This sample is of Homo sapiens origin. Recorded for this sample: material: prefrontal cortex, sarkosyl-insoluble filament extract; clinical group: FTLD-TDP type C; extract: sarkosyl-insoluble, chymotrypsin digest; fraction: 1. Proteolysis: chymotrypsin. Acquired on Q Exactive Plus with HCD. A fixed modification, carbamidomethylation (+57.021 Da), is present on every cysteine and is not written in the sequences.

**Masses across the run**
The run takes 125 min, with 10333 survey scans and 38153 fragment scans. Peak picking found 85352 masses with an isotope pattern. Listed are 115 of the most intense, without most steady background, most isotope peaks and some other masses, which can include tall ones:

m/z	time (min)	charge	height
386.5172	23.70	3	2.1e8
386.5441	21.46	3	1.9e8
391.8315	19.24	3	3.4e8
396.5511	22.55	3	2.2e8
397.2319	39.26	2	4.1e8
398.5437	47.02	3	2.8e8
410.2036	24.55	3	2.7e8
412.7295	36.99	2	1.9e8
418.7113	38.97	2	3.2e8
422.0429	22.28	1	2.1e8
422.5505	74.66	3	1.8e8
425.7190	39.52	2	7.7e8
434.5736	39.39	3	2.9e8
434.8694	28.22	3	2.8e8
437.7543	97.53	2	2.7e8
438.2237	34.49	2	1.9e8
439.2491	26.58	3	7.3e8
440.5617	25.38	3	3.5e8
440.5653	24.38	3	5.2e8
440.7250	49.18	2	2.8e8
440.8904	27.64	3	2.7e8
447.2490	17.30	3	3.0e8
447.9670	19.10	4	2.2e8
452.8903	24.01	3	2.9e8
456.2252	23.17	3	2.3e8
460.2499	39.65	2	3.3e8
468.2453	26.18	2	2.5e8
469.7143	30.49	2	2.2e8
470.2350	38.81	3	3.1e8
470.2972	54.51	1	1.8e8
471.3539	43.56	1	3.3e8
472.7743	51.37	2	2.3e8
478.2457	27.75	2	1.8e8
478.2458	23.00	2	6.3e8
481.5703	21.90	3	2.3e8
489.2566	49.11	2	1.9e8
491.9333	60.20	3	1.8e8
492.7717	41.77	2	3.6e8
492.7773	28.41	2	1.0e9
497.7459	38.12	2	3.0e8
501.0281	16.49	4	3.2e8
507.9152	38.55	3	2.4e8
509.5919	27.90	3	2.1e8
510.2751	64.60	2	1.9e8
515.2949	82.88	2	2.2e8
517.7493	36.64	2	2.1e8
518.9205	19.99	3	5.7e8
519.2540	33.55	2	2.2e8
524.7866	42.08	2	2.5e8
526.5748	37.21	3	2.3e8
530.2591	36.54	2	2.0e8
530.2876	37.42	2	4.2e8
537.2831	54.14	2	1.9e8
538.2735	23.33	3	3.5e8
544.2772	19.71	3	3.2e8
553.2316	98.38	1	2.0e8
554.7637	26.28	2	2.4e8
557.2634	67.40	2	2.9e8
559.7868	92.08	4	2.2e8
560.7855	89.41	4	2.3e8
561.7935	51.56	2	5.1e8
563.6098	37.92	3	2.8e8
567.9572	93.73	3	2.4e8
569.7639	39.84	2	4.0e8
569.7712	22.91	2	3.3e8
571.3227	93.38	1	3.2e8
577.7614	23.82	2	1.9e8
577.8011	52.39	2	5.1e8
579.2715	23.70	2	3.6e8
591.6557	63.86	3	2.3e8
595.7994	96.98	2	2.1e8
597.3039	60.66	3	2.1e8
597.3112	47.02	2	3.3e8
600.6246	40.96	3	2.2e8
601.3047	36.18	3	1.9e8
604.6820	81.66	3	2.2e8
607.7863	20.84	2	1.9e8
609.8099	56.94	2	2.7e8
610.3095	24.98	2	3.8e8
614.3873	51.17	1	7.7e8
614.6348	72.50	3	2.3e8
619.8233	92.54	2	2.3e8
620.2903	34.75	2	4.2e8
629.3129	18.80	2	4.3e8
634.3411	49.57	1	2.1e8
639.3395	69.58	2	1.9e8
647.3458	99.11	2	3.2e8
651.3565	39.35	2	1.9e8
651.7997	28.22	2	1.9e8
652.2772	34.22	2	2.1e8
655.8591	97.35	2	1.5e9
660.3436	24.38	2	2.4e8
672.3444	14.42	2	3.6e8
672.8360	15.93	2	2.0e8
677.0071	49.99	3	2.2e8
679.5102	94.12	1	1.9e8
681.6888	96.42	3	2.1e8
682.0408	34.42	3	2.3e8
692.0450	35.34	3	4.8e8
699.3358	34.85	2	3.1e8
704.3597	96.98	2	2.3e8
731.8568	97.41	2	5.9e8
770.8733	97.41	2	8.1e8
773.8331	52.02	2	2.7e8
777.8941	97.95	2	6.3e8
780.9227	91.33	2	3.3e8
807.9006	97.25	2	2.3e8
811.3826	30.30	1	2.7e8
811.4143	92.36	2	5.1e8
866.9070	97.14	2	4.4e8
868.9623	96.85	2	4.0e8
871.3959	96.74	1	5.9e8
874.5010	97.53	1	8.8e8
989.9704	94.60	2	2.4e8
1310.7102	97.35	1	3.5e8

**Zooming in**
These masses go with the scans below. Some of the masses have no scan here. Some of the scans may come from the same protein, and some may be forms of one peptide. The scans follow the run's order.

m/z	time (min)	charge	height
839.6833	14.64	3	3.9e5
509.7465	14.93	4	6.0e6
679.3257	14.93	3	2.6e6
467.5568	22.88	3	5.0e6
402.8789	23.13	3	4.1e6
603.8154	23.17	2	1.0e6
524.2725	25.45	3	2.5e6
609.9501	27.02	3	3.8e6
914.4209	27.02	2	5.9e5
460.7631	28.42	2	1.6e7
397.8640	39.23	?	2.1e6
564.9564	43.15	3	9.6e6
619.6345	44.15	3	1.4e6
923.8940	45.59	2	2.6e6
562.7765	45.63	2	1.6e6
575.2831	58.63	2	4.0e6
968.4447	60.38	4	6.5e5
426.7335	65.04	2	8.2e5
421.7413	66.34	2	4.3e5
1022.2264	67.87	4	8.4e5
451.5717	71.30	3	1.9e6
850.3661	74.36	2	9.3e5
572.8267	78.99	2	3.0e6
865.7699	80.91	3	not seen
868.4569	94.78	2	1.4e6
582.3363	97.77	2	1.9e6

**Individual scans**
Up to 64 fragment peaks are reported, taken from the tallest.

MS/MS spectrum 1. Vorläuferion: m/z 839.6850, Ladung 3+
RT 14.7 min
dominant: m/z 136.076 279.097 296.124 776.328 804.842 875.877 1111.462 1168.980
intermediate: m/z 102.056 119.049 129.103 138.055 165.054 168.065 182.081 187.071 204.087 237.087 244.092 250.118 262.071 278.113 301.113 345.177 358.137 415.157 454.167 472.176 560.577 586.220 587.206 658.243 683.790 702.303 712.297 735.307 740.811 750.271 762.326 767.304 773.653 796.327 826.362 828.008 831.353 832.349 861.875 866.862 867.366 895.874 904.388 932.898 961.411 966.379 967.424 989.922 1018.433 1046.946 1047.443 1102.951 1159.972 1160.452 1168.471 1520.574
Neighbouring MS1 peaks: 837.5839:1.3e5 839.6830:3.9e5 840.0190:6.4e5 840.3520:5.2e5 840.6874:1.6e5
Top hit: KTDNAGDQHGGGGGGGGGAGAAGGGGGGENY 99%
From: Heterogeneous nuclear ribonucleoprotein L (HNRNPL, P14866)
Interpreted peaks:
182.081: y1
296.124: y2
345.177: b3
702.303: b7
967.424: b9
683.790: b16++
712.297: b17++
740.811: b18++
776.328: b19++
804.842: b20++
875.877: b22++
904.388: b23++
932.898: b24++
961.411: b25++
989.922: b26++
1018.433: b27++
1046.946: b28++
1111.462: b29++
278.113: y2-H2O
279.097: y2-NH3
750.271: y9-NH3
796.327: b20-NH3++
831.353: b21-H2O++
867.366: b22-NH3++
895.874: b23-NH3++
1102.951: b29-NH3++
1159.972: b30-NH3++
187.071: int GE
244.092: int DQ
301.113: int DNA
358.137: int DNAG
102.056: Imm-E
136.076: Imm-Y
1047.443: b28++ 13C

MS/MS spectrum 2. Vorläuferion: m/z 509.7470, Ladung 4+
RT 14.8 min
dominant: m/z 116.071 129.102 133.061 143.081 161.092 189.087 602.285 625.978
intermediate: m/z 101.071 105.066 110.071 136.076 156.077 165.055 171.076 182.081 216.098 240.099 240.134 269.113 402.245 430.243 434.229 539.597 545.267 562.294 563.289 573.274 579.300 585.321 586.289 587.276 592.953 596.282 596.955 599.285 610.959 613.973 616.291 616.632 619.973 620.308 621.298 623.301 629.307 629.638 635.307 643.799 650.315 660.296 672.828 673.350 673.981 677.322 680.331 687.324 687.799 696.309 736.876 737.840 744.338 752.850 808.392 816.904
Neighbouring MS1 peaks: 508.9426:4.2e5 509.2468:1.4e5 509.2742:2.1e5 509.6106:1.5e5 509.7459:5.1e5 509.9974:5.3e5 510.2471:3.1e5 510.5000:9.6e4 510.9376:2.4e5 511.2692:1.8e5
Top hit: STSQKISRPGDSDDSRSVN 99%
From: Heterogeneous nuclear ribonucleoprotein L (HNRNPL, P14866)
Interpreted peaks:
133.061: y1
562.294: y5
677.322: y6
696.309: y13++
752.850: y14++
816.904: y15++
616.632: y17+++
650.315: y18+++
189.087: b2
579.300: b11++
680.331: b13++
737.840: b14++
573.274: b16+++
602.285: b17+++
635.307: b18+++
545.267: y5-NH3
660.296: y6-NH3
687.799: y13-NH3++
744.338: y14-NH3++
808.392: y15-NH3++
171.076: b2-H2O
161.092: a2
216.098: int SQ
430.243: int SRSV
101.071: Imm-Q

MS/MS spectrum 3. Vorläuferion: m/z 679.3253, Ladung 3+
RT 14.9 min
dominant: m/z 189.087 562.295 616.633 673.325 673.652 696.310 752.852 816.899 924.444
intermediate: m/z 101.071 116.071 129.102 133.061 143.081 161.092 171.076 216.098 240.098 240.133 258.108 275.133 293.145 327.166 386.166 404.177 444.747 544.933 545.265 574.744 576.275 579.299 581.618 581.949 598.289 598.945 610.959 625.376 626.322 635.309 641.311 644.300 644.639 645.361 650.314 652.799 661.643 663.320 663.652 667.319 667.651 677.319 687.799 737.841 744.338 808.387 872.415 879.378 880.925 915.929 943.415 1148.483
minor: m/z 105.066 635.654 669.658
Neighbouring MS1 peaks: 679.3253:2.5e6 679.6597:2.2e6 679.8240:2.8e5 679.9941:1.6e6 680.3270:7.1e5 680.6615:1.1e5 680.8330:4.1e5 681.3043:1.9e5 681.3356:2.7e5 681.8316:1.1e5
The same neutral mass as scan 2, at another charge and at about the same time. Recurring here: that scan's y1, y5, y6, y13++, y14++, y15++, y17+++ and y18+++.
Top hit: STSQKISRPGDSDDSRSVN 99%
From: Heterogeneous nuclear ribonucleoprotein L (HNRNPL, P14866)
Interpreted peaks:
133.061: y1
562.295: y5
677.319: y6
879.378: y8
1148.483: y11
574.744: y11++
652.799: y12++
696.310: y13++
752.852: y14++
816.899: y15++
880.925: y16++
924.444: y17++
616.633: y17+++
650.314: y18+++
189.087: b2
404.177: b4
645.361: b6
444.747: b8++
579.299: b11++
737.841: b14++
545.265: y5-NH3
687.799: y13-NH3++
744.338: y14-NH3++
808.387: y15-NH3++
872.415: y16-NH3++
915.929: y17-NH3++
171.076: b2-H2O
258.108: b3-H2O
386.166: b4-H2O
161.092: a2
673.325: prec-H2O+++
673.652: prec-NH3+++
216.098: int SQ
101.071: Imm-Q

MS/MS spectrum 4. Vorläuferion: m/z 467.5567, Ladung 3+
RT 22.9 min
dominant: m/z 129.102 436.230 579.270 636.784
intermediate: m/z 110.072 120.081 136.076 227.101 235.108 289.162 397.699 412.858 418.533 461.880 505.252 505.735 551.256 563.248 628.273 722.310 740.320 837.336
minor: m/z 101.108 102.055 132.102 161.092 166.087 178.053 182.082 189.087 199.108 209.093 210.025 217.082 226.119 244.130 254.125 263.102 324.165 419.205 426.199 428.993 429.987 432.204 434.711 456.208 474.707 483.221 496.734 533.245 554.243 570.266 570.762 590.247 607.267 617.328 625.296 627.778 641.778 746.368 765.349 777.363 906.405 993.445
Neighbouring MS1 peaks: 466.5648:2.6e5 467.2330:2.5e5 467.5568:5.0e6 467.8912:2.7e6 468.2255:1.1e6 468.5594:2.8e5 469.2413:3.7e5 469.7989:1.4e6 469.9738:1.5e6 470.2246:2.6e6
Top hit: KDFSESRN[Deamidated]NRF 99%
From: Heterogeneous nuclear ribonucleoprotein L (HNRNPL, P14866)
Interpreted peaks:
166.087: y1
436.230: y3
551.256: y4
397.699: y6++
505.735: y8++
579.270: y9++
636.784: y10++
244.130: b2
607.267: b5
483.221: b8++
419.205: y3-NH3
533.245: y4-H2O
777.363: y6-NH3
906.405: y7-NH3
993.445: y8-NH3
496.734: y8-H2O++
570.266: y9-H2O++
570.762: y9-NH3++
627.778: y10-H2O++
628.273: y10-NH3++
226.119: b2-H2O
227.101: b2-NH3
590.247: b5-NH3
474.707: b8-NH3++
101.108: a1
461.880: prec-NH3+++
189.087: int SE-CO
217.082: int SE
235.108: int FS
263.102: int DF
102.055: Imm-E
120.081: Imm-F

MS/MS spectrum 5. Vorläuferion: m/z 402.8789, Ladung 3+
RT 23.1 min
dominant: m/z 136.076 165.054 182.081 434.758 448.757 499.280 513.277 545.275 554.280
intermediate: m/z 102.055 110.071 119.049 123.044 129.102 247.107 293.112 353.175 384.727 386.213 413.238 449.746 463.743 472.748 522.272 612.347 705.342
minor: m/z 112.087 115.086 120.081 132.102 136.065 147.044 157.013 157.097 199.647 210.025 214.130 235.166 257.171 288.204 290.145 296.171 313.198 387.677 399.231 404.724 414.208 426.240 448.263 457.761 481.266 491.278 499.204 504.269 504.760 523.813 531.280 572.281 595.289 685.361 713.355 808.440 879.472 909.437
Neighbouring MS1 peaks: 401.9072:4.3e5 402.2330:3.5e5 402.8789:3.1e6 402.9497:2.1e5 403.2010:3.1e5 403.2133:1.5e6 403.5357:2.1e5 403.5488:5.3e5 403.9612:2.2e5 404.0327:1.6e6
Top hit: VGRIADRGAEY 99%
From: Splicing factor 3B subunit 1 (SF3B1, O75533)
Interpreted peaks:
182.081: y1
595.289: y5
554.280: y10++
157.097: b2
313.198: b3
612.347: b6
384.727: b7++
413.238: b8++
448.757: b9++
513.277: b10++
293.112: y2-H2O
545.275: y10-H2O++
296.171: b3-NH3
808.440: b8-NH3
404.724: b8-NH3++
879.472: b9-NH3
504.269: b10-H2O++
504.760: b10-NH3++
129.102: a2
214.130: int GR
414.208: int RGAE
102.055: Imm-E
112.087: Imm-R-NH3
136.076: Imm-Y

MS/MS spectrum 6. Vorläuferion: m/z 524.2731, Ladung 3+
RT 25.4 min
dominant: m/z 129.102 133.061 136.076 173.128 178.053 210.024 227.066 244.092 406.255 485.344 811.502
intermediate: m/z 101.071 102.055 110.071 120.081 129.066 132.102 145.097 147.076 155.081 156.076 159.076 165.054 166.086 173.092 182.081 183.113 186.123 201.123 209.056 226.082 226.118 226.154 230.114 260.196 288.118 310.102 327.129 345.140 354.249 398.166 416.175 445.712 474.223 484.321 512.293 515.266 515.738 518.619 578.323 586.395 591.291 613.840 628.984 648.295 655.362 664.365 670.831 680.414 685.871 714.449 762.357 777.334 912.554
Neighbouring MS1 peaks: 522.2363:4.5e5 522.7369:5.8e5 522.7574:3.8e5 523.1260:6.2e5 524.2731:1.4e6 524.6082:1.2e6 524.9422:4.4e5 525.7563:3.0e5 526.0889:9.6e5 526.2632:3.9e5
Top hit: DQTADQTPGATPKKL 99%
From: Splicing factor 3B subunit 1 (SF3B1, O75533)
Interpreted peaks:
132.102: y1
260.196: y2
485.344: y4
586.395: y5
714.449: y7
811.502: y8
406.255: y8++
912.554: y9
578.323: y11++
613.840: y12++
664.365: y13++
244.092: b2
345.140: b3
416.175: b4
512.293: y10-NH3++
655.362: y13-H2O++
226.082: b2-H2O
227.066: b2-NH3
327.129: b3-H2O
398.166: b4-H2O
226.118: int PGA
230.114: int GAT
288.118: int TAD
354.249: int PKK
101.071: Imm-Q

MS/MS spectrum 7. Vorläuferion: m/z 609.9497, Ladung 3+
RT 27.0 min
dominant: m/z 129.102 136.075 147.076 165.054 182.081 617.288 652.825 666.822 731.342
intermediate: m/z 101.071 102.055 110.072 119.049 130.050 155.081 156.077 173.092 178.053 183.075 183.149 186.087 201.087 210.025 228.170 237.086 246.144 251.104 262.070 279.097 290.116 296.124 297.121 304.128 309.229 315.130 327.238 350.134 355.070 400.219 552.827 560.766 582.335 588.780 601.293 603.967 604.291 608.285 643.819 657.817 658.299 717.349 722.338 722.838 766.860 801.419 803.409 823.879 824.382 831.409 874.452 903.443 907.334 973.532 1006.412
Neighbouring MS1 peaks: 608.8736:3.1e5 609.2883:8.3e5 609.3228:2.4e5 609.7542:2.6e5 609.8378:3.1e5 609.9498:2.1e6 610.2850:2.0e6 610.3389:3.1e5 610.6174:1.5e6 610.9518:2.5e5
Top hit: KVVKQCCGTDGVEANY 99%
From: Splicing factor 3B subunit 1 (SF3B1, O75533)
Interpreted peaks:
182.081: y1
296.124: y2
228.170: b2
327.238: b3
903.443: b7
588.780: b10++
617.288: b11++
666.822: b12++
731.342: b13++
766.860: b14++
823.879: b15++
279.097: y2-NH3
350.134: y3-NH3
309.229: b3-H2O
608.285: b11-H2O++
657.817: b12-H2O++
722.338: b13-H2O++
173.092: int EA-CO
183.075: int EA-H2O
186.087: int AN
201.087: int EA
297.121: int EAN-H2O
315.130: int EAN
101.071: Imm-Q
102.055: Imm-E
136.075: Imm-Y
722.838: b13-H2O++ 13C

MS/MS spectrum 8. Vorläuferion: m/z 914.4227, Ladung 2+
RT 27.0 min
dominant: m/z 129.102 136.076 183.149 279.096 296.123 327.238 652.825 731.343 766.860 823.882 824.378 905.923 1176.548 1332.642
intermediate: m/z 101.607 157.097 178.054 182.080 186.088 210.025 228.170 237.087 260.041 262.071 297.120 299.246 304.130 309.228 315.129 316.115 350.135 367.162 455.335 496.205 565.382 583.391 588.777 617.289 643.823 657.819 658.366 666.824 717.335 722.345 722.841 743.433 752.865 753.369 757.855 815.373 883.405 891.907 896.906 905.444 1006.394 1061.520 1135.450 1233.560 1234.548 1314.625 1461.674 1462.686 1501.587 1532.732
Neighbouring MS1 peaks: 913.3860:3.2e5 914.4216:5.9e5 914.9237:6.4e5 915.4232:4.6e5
The same neutral mass as scan 7, in a different charge state and at about the same time. The peaks in common include that scan's b10++, b11++, b12++, b13++, b14++, b15++, y1 and y2.
Top hit: KVVKQCCGTDGVEANY 99%
From: Splicing factor 3B subunit 1 (SF3B1, O75533)
Interpreted peaks:
182.080: y1
296.123: y2
367.162: y3
496.205: y4
1501.587: y13
228.170: b2
327.238: b3
455.335: b4
583.391: b5
1061.520: b9
1176.548: b10
588.777: b10++
1233.560: b11
617.289: b11++
1332.642: b12
666.824: b12++
1461.674: b13
731.343: b13++
1532.732: b14
766.860: b14++
823.882: b15++
279.096: y2-NH3
350.135: y3-NH3
309.228: b3-H2O
565.382: b5-H2O
1314.625: b12-H2O
657.819: b12-H2O++
722.345: b13-H2O++
757.855: b14-H2O++
815.373: b15-NH3++
299.246: a3
129.102: int GV-CO
157.097: int GV
186.088: int AN
297.120: int EAN-H2O
315.129: int EAN
136.076: Imm-Y
722.841: b13-H2O++ 13C
1462.686: b13 13C

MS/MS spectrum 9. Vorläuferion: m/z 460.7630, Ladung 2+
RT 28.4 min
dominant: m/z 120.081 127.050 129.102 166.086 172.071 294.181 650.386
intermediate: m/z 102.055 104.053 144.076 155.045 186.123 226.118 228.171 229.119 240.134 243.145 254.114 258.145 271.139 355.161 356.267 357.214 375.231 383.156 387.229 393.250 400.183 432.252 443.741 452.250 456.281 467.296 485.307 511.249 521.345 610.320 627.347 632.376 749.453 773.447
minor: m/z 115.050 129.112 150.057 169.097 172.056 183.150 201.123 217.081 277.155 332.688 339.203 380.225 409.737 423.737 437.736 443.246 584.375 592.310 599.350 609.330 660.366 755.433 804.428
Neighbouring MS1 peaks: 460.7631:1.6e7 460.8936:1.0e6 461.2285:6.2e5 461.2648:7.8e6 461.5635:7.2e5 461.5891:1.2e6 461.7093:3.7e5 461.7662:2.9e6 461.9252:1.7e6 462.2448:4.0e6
Top hit: GNVEKVKF 99%
From: Heterogeneous nuclear ribonucleoprotein L (HNRNPL, P14866)
Interpreted peaks:
166.086: y1
294.181: y2
393.250: y3
521.345: y4
650.386: y5
749.453: y6
375.231: y6++
432.252: y7++
172.071: b2
271.139: b3
400.183: b4
627.347: b6
755.433: b7
277.155: y2-NH3
632.376: y5-H2O
423.737: y7-NH3++
155.045: b2-NH3
254.114: b3-NH3
383.156: b4-NH3
511.249: b5-NH3
609.330: b6-H2O
610.320: b6-NH3
144.076: a2
243.145: a3
599.350: a6
452.250: prec-NH3++
201.123: int VE-CO
228.171: int KV
229.119: int VE
240.134: int EK-H2O
258.145: int EK
339.203: int VEK-H2O
356.267: int KVK
357.214: int VEK
456.281: int VEKV
485.307: int EKVK
102.055: Imm-E
120.081: Imm-F

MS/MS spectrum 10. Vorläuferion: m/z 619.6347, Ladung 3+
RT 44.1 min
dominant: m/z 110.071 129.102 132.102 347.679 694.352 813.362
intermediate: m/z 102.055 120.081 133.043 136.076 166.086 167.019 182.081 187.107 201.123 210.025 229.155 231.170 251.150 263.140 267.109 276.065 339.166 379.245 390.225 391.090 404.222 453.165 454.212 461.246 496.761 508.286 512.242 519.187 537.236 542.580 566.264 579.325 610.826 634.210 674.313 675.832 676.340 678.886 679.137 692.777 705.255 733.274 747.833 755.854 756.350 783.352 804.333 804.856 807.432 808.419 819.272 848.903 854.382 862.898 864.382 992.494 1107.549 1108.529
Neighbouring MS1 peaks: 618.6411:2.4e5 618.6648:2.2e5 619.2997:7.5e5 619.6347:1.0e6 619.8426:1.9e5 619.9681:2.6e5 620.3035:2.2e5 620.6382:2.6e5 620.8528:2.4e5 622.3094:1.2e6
Top hit: KIHEADINADKDCDVL via the M+1 peak 99%
From: Serine incorporator 3 (SERINC3, Q13530)
Interpreted peaks:
132.102: y1
231.170: y2
864.382: y7
379.245: b3
508.286: b4
579.325: b5
694.352: b6
347.679: b6++
807.432: b7
404.222: b7++
461.246: b8++
496.761: b9++
1107.549: b10
675.832: b12++
755.854: b13++
813.362: b14++
862.898: b15++
676.340: b6-H2O
339.166: b6-NH3++
804.856: b14-NH3++
854.382: b15-NH3++
251.150: int IH
267.109: int HE
276.065: int DC
391.090: int DCD
519.187: int DKDC
102.055: Imm-E
110.071: Imm-H
133.043: Imm-C(cam)
756.350: b13++ 13C

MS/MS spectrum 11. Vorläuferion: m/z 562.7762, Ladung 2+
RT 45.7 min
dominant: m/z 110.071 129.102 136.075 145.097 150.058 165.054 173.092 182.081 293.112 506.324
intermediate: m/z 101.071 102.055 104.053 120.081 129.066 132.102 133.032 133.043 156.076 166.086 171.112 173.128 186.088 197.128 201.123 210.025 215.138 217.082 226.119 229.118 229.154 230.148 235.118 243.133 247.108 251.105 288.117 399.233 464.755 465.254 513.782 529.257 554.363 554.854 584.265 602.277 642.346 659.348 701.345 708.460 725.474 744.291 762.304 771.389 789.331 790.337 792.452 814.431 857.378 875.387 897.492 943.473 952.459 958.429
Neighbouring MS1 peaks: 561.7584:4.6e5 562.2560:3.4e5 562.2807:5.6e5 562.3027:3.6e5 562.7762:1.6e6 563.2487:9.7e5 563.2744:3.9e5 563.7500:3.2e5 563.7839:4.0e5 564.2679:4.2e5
Top hit: TADGKEVLEY 99%
From: Trafficking protein particle complex subunit 4 (TRAPPC4, Q9Y296)
Interpreted peaks:
182.081: y1
952.459: y8
173.092: b2
288.117: b3
602.277: b6
701.345: b7
814.431: b8
943.473: b9
293.112: y2-H2O
584.265: b6-H2O
145.097: a2
102.055: Imm-E
136.075: Imm-Y

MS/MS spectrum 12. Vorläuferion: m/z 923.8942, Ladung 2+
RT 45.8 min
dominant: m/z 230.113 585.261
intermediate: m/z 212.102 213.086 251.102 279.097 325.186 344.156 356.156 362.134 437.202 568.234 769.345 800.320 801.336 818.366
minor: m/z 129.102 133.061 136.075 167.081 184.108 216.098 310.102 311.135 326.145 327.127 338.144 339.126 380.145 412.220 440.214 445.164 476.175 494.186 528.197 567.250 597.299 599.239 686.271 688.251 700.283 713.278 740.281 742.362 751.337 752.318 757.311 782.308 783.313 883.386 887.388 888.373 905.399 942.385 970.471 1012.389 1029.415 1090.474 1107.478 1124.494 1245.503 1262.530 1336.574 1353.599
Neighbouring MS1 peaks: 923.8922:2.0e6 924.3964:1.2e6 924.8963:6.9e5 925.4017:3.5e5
Top hit: DYTNPNLSGQGDPGSNPN 99%
From: Heterogeneous nuclear ribonucleoprotein L (HNRNPL, P14866)
Interpreted peaks:
133.061: y1
230.113: y2
344.156: y3
585.261: y6
700.283: y7
757.311: y8
942.385: y10
1029.415: y11
1353.599: y14
279.097: b2
380.145: b3
494.186: b4
818.366: b7
905.399: b8
1090.474: b10
1262.530: b12
212.102: y2-H2O
213.086: y2-NH3
326.145: y3-H2O
327.127: y3-NH3
567.250: y6-H2O
568.234: y6-NH3
740.281: y8-NH3
1012.389: y11-NH3
1124.494: y12-H2O
1336.574: y14-NH3
362.134: b3-H2O
476.175: b4-H2O
688.251: b6-NH3
801.336: b7-NH3
887.388: b8-H2O
888.373: b8-NH3
1245.503: b12-NH3
251.102: a2
216.098: int TN
325.186: int PNL
356.156: int PGSN
412.220: int PNLS
597.299: int PNLSGQ
136.075: Imm-Y

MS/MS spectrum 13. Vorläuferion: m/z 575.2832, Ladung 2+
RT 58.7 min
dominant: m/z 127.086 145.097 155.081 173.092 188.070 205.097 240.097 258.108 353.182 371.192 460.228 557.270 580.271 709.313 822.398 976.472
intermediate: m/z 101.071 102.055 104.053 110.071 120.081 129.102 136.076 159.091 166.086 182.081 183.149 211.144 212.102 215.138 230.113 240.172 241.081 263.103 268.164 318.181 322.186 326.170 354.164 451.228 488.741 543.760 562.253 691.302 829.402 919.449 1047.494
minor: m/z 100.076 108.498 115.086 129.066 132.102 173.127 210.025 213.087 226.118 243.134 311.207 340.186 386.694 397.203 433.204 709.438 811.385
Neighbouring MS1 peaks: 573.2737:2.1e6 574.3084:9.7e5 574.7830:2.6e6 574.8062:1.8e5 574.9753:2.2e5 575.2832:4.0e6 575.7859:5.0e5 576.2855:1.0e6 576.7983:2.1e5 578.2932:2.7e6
Top hit: TAGPLEEERF via the M+1 peak 99%
From: Biliverdin reductase A (BLVRA, P53004)
Interpreted peaks:
166.086: y1
322.186: y2
451.228: y3
580.271: y4
709.313: y5
822.398: y6
919.449: y7
460.228: y7++
976.472: y8
488.741: y8++
173.092: b2
230.113: b3
691.302: y5-H2O
155.081: b2-H2O
212.102: b3-H2O
145.097: a2
101.071: int AG-CO
129.066: int AG
183.149: int PL-CO
211.144: int PL
215.138: int LE-CO
226.118: int AGP
243.134: int LE
268.164: int GPL
340.186: int PLE
102.055: Imm-E
120.081: Imm-F

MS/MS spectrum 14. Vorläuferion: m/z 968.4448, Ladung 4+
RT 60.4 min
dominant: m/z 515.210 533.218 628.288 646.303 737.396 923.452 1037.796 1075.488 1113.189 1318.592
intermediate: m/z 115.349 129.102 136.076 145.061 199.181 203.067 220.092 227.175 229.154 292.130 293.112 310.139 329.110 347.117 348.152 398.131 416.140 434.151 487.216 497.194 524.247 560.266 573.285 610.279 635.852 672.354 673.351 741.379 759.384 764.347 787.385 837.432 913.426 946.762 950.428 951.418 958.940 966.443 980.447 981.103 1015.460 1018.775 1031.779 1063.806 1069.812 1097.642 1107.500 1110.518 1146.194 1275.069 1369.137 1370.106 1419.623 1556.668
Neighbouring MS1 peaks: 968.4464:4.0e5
Top hit: SGSDSVILGDTTTSGASDEEDGQPRRAVDNEKEGVQY via the M+1 peak 90%
From: Serine incorporator 3 (SERINC3, Q13530)
Interpreted peaks:
310.139: y2
966.443: y8
923.452: y16++
1275.069: y23++
1318.592: y24++
1369.137: y25++
1419.623: y26++
946.762: y26+++
980.447: y27+++
1018.775: y28+++
1037.796: y29+++
1075.488: y30+++
1113.189: y31+++
1146.194: y32+++
145.061: b2
347.117: b4
434.151: b5
533.218: b6
646.303: b7
759.384: b8
292.130: y2-H2O
293.112: y2-NH3
329.110: b4-H2O
416.140: b5-H2O
515.210: b6-H2O
628.288: b7-H2O
741.379: b8-H2O
913.426: b10-H2O
199.181: int IL-CO
203.067: int SD
227.175: int IL
487.216: int DNEK
136.076: Imm-Y

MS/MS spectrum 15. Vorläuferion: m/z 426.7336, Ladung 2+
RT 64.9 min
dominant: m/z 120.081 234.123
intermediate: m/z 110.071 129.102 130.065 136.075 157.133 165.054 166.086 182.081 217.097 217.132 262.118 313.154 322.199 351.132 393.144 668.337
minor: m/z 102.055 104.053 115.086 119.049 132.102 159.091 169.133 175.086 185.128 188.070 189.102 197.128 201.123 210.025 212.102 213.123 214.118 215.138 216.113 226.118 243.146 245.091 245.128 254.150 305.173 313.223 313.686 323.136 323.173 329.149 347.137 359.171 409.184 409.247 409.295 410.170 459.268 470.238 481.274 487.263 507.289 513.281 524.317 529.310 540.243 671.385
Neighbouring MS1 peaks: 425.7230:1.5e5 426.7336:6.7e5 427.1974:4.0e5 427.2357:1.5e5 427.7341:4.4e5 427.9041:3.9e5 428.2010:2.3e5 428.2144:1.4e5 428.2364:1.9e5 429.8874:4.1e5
Top hit: ALKNPFY 95%
From: Trafficking protein particle complex subunit 4 (TRAPPC4, Q9Y296)
Interpreted peaks:
182.081: y1
329.149: y2
540.243: y4
668.337: y5
185.128: b2
313.223: b3
524.317: b5
671.385: b6
507.289: b5-NH3
254.150: b5-NH3++
157.133: a2
359.171: int NPF
487.263: int KNPF
120.081: Imm-F
136.075: Imm-Y

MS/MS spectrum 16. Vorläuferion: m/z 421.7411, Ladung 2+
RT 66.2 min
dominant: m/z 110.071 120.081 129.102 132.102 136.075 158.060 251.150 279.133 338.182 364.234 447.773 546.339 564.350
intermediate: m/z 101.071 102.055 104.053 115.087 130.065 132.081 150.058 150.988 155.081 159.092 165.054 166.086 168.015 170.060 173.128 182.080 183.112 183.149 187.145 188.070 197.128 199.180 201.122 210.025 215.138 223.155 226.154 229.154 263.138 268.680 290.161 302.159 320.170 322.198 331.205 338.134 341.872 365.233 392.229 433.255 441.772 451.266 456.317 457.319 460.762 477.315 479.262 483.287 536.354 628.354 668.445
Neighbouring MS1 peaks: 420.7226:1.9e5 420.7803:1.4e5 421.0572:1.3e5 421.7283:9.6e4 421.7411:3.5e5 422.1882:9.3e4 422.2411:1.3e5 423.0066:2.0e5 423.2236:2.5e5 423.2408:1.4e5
Top hit: no peptide assigned

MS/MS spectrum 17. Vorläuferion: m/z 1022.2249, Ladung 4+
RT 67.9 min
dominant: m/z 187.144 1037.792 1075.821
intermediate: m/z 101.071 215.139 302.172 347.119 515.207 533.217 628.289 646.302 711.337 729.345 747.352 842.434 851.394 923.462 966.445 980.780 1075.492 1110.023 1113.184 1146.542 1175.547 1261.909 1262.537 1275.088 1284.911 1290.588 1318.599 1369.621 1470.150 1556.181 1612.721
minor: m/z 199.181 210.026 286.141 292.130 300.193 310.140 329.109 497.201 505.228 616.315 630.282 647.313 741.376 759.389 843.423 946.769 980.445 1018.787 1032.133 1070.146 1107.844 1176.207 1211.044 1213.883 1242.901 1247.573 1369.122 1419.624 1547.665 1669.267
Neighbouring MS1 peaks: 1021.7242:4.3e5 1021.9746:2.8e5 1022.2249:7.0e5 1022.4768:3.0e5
Top hit: TLSGSDSVILGDTTTSGASDEEDGQPRRAVDNEKEGVQY via the M+2 peak 90%
From: Serine incorporator 3 (SERINC3, Q13530)
Interpreted peaks:
310.140: y2
966.445: y8
923.462: y16++
1110.023: y19++
1211.044: y21++
1275.088: y23++
1318.599: y24++
1369.122: y25++
1419.624: y26++
946.769: y26+++
1470.150: y27++
980.445: y27+++
1018.787: y28+++
1556.181: y29++
1037.792: y29+++
1612.721: y30++
1075.492: y30+++
1669.267: y31++
1113.184: y31+++
1290.588: y37+++
215.139: b2
302.172: b3
747.352: b8
292.130: y2-H2O
1547.665: y29-NH3++
630.282: b7-H2O
729.345: b8-H2O
842.434: b9-H2O
187.144: a2
286.141: int LGD
300.193: int SVI
347.119: int SGSD
101.071: Imm-Q
980.780: y27+++ 13C
1075.821: y30+++ 13C
1369.621: y25++ 13C

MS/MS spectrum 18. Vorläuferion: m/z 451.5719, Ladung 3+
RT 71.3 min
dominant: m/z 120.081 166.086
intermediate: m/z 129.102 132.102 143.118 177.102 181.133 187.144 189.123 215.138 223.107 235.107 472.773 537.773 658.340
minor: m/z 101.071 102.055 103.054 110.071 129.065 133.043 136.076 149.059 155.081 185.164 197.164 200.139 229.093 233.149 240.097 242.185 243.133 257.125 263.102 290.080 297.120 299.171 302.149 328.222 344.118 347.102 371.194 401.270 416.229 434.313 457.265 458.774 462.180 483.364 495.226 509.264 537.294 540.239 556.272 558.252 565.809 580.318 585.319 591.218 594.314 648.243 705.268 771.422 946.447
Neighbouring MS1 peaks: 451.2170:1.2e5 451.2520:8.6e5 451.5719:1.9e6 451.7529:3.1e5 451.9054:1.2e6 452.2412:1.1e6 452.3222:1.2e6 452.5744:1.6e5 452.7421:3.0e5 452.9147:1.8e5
Top hit: LKKIPGFCEGGF 99%
From: Serine incorporator 3 (SERINC3, Q13530)
Interpreted peaks:
166.086: y1
223.107: y2
242.185: b2
483.364: b4
472.773: b8++
537.294: b9++
565.809: b10++
594.314: b11++
155.081: int PG
290.080: int CE
302.149: int PGF
347.102: int CEG
462.180: int PGFC
591.218: int PGFCE
648.243: int PGFCEG
102.055: Imm-E
120.081: Imm-F
133.043: Imm-C(cam)

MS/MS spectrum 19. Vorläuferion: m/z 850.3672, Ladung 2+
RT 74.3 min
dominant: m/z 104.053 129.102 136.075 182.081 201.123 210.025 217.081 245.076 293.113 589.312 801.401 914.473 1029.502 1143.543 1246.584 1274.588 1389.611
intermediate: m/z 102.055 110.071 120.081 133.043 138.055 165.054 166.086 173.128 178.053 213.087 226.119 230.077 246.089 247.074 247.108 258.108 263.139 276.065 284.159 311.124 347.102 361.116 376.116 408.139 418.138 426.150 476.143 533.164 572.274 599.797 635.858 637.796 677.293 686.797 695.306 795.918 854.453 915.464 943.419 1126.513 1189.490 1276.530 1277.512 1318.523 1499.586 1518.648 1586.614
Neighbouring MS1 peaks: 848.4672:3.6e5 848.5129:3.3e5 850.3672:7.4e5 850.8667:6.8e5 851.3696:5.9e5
Top hit: ISTMRPDIDNMDEY 99%
From: Splicing factor 3B subunit 1 (SF3B1, O75533)
Interpreted peaks:
182.081: y1
311.124: y2
426.150: y3
201.123: b2
589.312: b5
914.473: b8
1029.502: b9
1143.543: b10
572.274: b10++
1274.588: b11
637.796: b11++
1389.611: b12
695.306: b12++
1518.648: b13
293.113: y2-H2O
408.139: y3-H2O
284.159: b3-H2O
1126.513: b10-NH3
686.797: b12-NH3++
173.128: a2
1246.584: a11
213.087: int PD
217.081: int DE-CO
230.077: int DN
245.076: int DE
246.089: int NM
247.074: int MD
361.116: int DNM
376.116: int MDE
476.143: int DNMD
102.055: Imm-E
104.053: Imm-M
136.075: Imm-Y

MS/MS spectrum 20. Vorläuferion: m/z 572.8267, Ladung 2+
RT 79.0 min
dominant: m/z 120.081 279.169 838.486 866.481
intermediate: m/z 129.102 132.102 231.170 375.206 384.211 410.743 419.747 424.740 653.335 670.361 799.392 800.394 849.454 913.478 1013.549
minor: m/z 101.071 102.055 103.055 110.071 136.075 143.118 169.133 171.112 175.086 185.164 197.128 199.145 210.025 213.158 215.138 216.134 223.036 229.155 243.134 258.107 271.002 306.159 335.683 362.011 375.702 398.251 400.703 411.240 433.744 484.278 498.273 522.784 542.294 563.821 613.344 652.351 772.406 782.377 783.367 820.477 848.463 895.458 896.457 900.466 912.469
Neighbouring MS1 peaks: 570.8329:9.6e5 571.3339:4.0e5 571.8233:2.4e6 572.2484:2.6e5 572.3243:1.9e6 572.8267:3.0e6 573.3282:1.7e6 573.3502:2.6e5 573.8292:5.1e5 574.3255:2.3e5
Top hit: QLRAGSGPVFL 99%
From: Nucleoplasmin-2 (NPM2, Q86SE8)
Interpreted peaks:
132.102: y1
279.169: y2
398.251: b3
613.344: b6
670.361: b7
335.683: b7++
384.211: b8++
866.481: b9
433.744: b9++
1013.549: b10
652.351: b7-H2O
653.335: b7-NH3
375.206: b8-H2O++
375.702: b8-NH3++
848.463: b9-H2O
849.454: b9-NH3
424.740: b9-H2O++
498.273: b10-H2O++
101.071: a1
838.486: a9
563.821: prec-H2O++
169.133: int PV-CO
197.128: int PV
120.081: Imm-F

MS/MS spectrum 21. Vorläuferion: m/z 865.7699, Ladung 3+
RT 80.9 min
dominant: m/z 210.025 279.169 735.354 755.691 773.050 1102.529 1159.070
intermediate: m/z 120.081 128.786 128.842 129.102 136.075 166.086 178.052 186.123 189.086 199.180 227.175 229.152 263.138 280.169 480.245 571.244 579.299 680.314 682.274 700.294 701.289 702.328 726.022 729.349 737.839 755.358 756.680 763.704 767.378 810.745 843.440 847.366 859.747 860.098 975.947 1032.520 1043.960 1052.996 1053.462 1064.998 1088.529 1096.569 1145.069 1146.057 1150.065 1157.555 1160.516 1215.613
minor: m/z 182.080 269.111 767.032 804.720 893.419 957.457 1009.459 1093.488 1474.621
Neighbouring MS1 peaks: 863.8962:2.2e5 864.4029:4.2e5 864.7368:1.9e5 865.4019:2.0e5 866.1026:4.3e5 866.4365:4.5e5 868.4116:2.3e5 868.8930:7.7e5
Against scan 2, the neutral mass is about 559.33 Da heavier. Shared peaks include scan 2's b2, b11++ and b14++. Moved by the same mass, divided by the ion's charge: that scan's y14++ to 1032.520 (y19++ here), y15++ to 1096.569 (y20++ here).
Top hit: STSQKISRPGDSDDSRSVNSVLLF 90%
From: Heterogeneous nuclear ribonucleoprotein L (HNRNPL, P14866)
Interpreted peaks:
166.086: y1
279.169: y2
1032.520: y19++
1096.569: y20++
189.086: b2
579.299: b11++
737.839: b14++
1052.996: b20++
1102.529: b21++
1159.070: b22++
1215.613: b23++
1150.065: b22-H2O++
860.098: prec-NH3+++
120.081: Imm-F

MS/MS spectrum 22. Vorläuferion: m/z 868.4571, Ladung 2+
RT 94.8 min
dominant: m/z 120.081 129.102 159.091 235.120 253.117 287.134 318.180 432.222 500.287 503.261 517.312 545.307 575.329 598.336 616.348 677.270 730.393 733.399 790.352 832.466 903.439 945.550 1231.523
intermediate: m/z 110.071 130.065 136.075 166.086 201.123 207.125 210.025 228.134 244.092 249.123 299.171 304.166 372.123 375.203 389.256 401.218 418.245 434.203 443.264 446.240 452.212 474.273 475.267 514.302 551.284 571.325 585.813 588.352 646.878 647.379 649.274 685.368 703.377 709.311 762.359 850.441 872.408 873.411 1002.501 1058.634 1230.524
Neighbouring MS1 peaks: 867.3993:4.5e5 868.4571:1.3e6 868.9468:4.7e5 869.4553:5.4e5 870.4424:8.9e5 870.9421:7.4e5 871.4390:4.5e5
Top hit: no confident match

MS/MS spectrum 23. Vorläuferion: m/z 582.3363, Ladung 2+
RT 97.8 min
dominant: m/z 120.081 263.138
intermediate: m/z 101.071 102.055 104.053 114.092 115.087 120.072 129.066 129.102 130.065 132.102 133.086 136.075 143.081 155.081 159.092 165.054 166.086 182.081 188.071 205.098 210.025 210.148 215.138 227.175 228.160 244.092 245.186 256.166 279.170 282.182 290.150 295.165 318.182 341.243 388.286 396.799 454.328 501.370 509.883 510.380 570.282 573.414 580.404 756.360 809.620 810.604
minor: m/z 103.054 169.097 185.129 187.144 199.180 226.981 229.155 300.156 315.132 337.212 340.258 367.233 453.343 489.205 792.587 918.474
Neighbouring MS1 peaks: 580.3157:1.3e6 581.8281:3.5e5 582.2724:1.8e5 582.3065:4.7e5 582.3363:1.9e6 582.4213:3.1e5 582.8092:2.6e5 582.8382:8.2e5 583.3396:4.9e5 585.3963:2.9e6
Top hit: no peptide assigned

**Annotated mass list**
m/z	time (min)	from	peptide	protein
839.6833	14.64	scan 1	KTDNAGDQHGGGGGGGGGAGAAGGGGGGENY	HNRNPL
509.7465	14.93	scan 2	STSQKISRPGDSDDSRSVN	HNRNPL
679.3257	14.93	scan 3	STSQKISRPGDSDDSRSVN	HNRNPL
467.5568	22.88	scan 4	KDFSESRN[Deamidated]NRF	HNRNPL
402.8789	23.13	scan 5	VGRIADRGAEY	SF3B1
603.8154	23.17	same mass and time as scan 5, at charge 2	VGRIADRGAEY	SF3B1
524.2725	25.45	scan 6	DQTADQTPGATPKKL	SF3B1
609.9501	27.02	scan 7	KVVKQCCGTDGVEANY	SF3B1
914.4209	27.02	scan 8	KVVKQCCGTDGVEANY	SF3B1
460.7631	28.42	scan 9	GNVEKVKF	HNRNPL
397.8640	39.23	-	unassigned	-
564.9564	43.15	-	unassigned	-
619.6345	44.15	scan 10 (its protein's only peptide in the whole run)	KIHEADINADKDCDVL via the M+1 peak	SERINC3 (rests on one peptide)
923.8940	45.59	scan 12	DYTNPNLSGQGDPGSNPN	HNRNPL
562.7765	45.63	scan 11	TADGKEVLEY	TRAPPC4
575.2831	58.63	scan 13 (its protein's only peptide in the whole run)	TAGPLEEERF via the M+1 peak	BLVRA (rests on one peptide)
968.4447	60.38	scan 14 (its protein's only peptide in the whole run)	SGSDSVILGDTTTSGASDEEDGQPRRAVDNEKEGVQY via the M+1 peak	SERINC3 (rests on one peptide)
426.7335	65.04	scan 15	ALKNPFY	TRAPPC4
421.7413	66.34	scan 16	unassigned	-
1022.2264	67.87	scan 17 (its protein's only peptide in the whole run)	TLSGSDSVILGDTTTSGASDEEDGQPRRAVDNEKEGVQY via the M+2 peak	SERINC3 (rests on one peptide)
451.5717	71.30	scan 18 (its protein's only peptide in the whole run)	LKKIPGFCEGGF	SERINC3 (rests on one peptide)
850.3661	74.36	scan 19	ISTMRPDIDNMDEY	SF3B1
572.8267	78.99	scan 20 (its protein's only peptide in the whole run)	QLRAGSGPVFL	NPM2 (rests on one peptide)
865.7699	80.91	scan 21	STSQKISRPGDSDDSRSVNSVLLF	HNRNPL
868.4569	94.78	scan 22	unassigned	-
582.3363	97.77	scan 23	unassigned	-

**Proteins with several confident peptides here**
- Scans 1, 2, 3, 4, 9, 12 and 21: 6 peptides of Heterogeneous nuclear ribonucleoprotein L (HNRNPL, P14866). These scans cover residues 62-92, 174-197, 284-301, 407-414 and 475-485 of its 589 residues.
- Scans 5, 6, 7, 8 and 19: 4 peptides of Splicing factor 3B subunit 1 (SF3B1, O75533). These scans cover residues 201-215, 610-623, 790-805 and 1039-1049 of its 1304 residues.
- Scans 10, 14, 17 and 18: 4 peptides of Serine incorporator 3 (SERINC3, Q13530). These scans cover residues 65-92 and 365-403 of its 473 residues.
- Scans 11 and 15: 2 peptides of Trafficking protein particle complex subunit 4 (TRAPPC4, Q9Y296). These scans cover residues 76-85 and 181-187 of its 219 residues.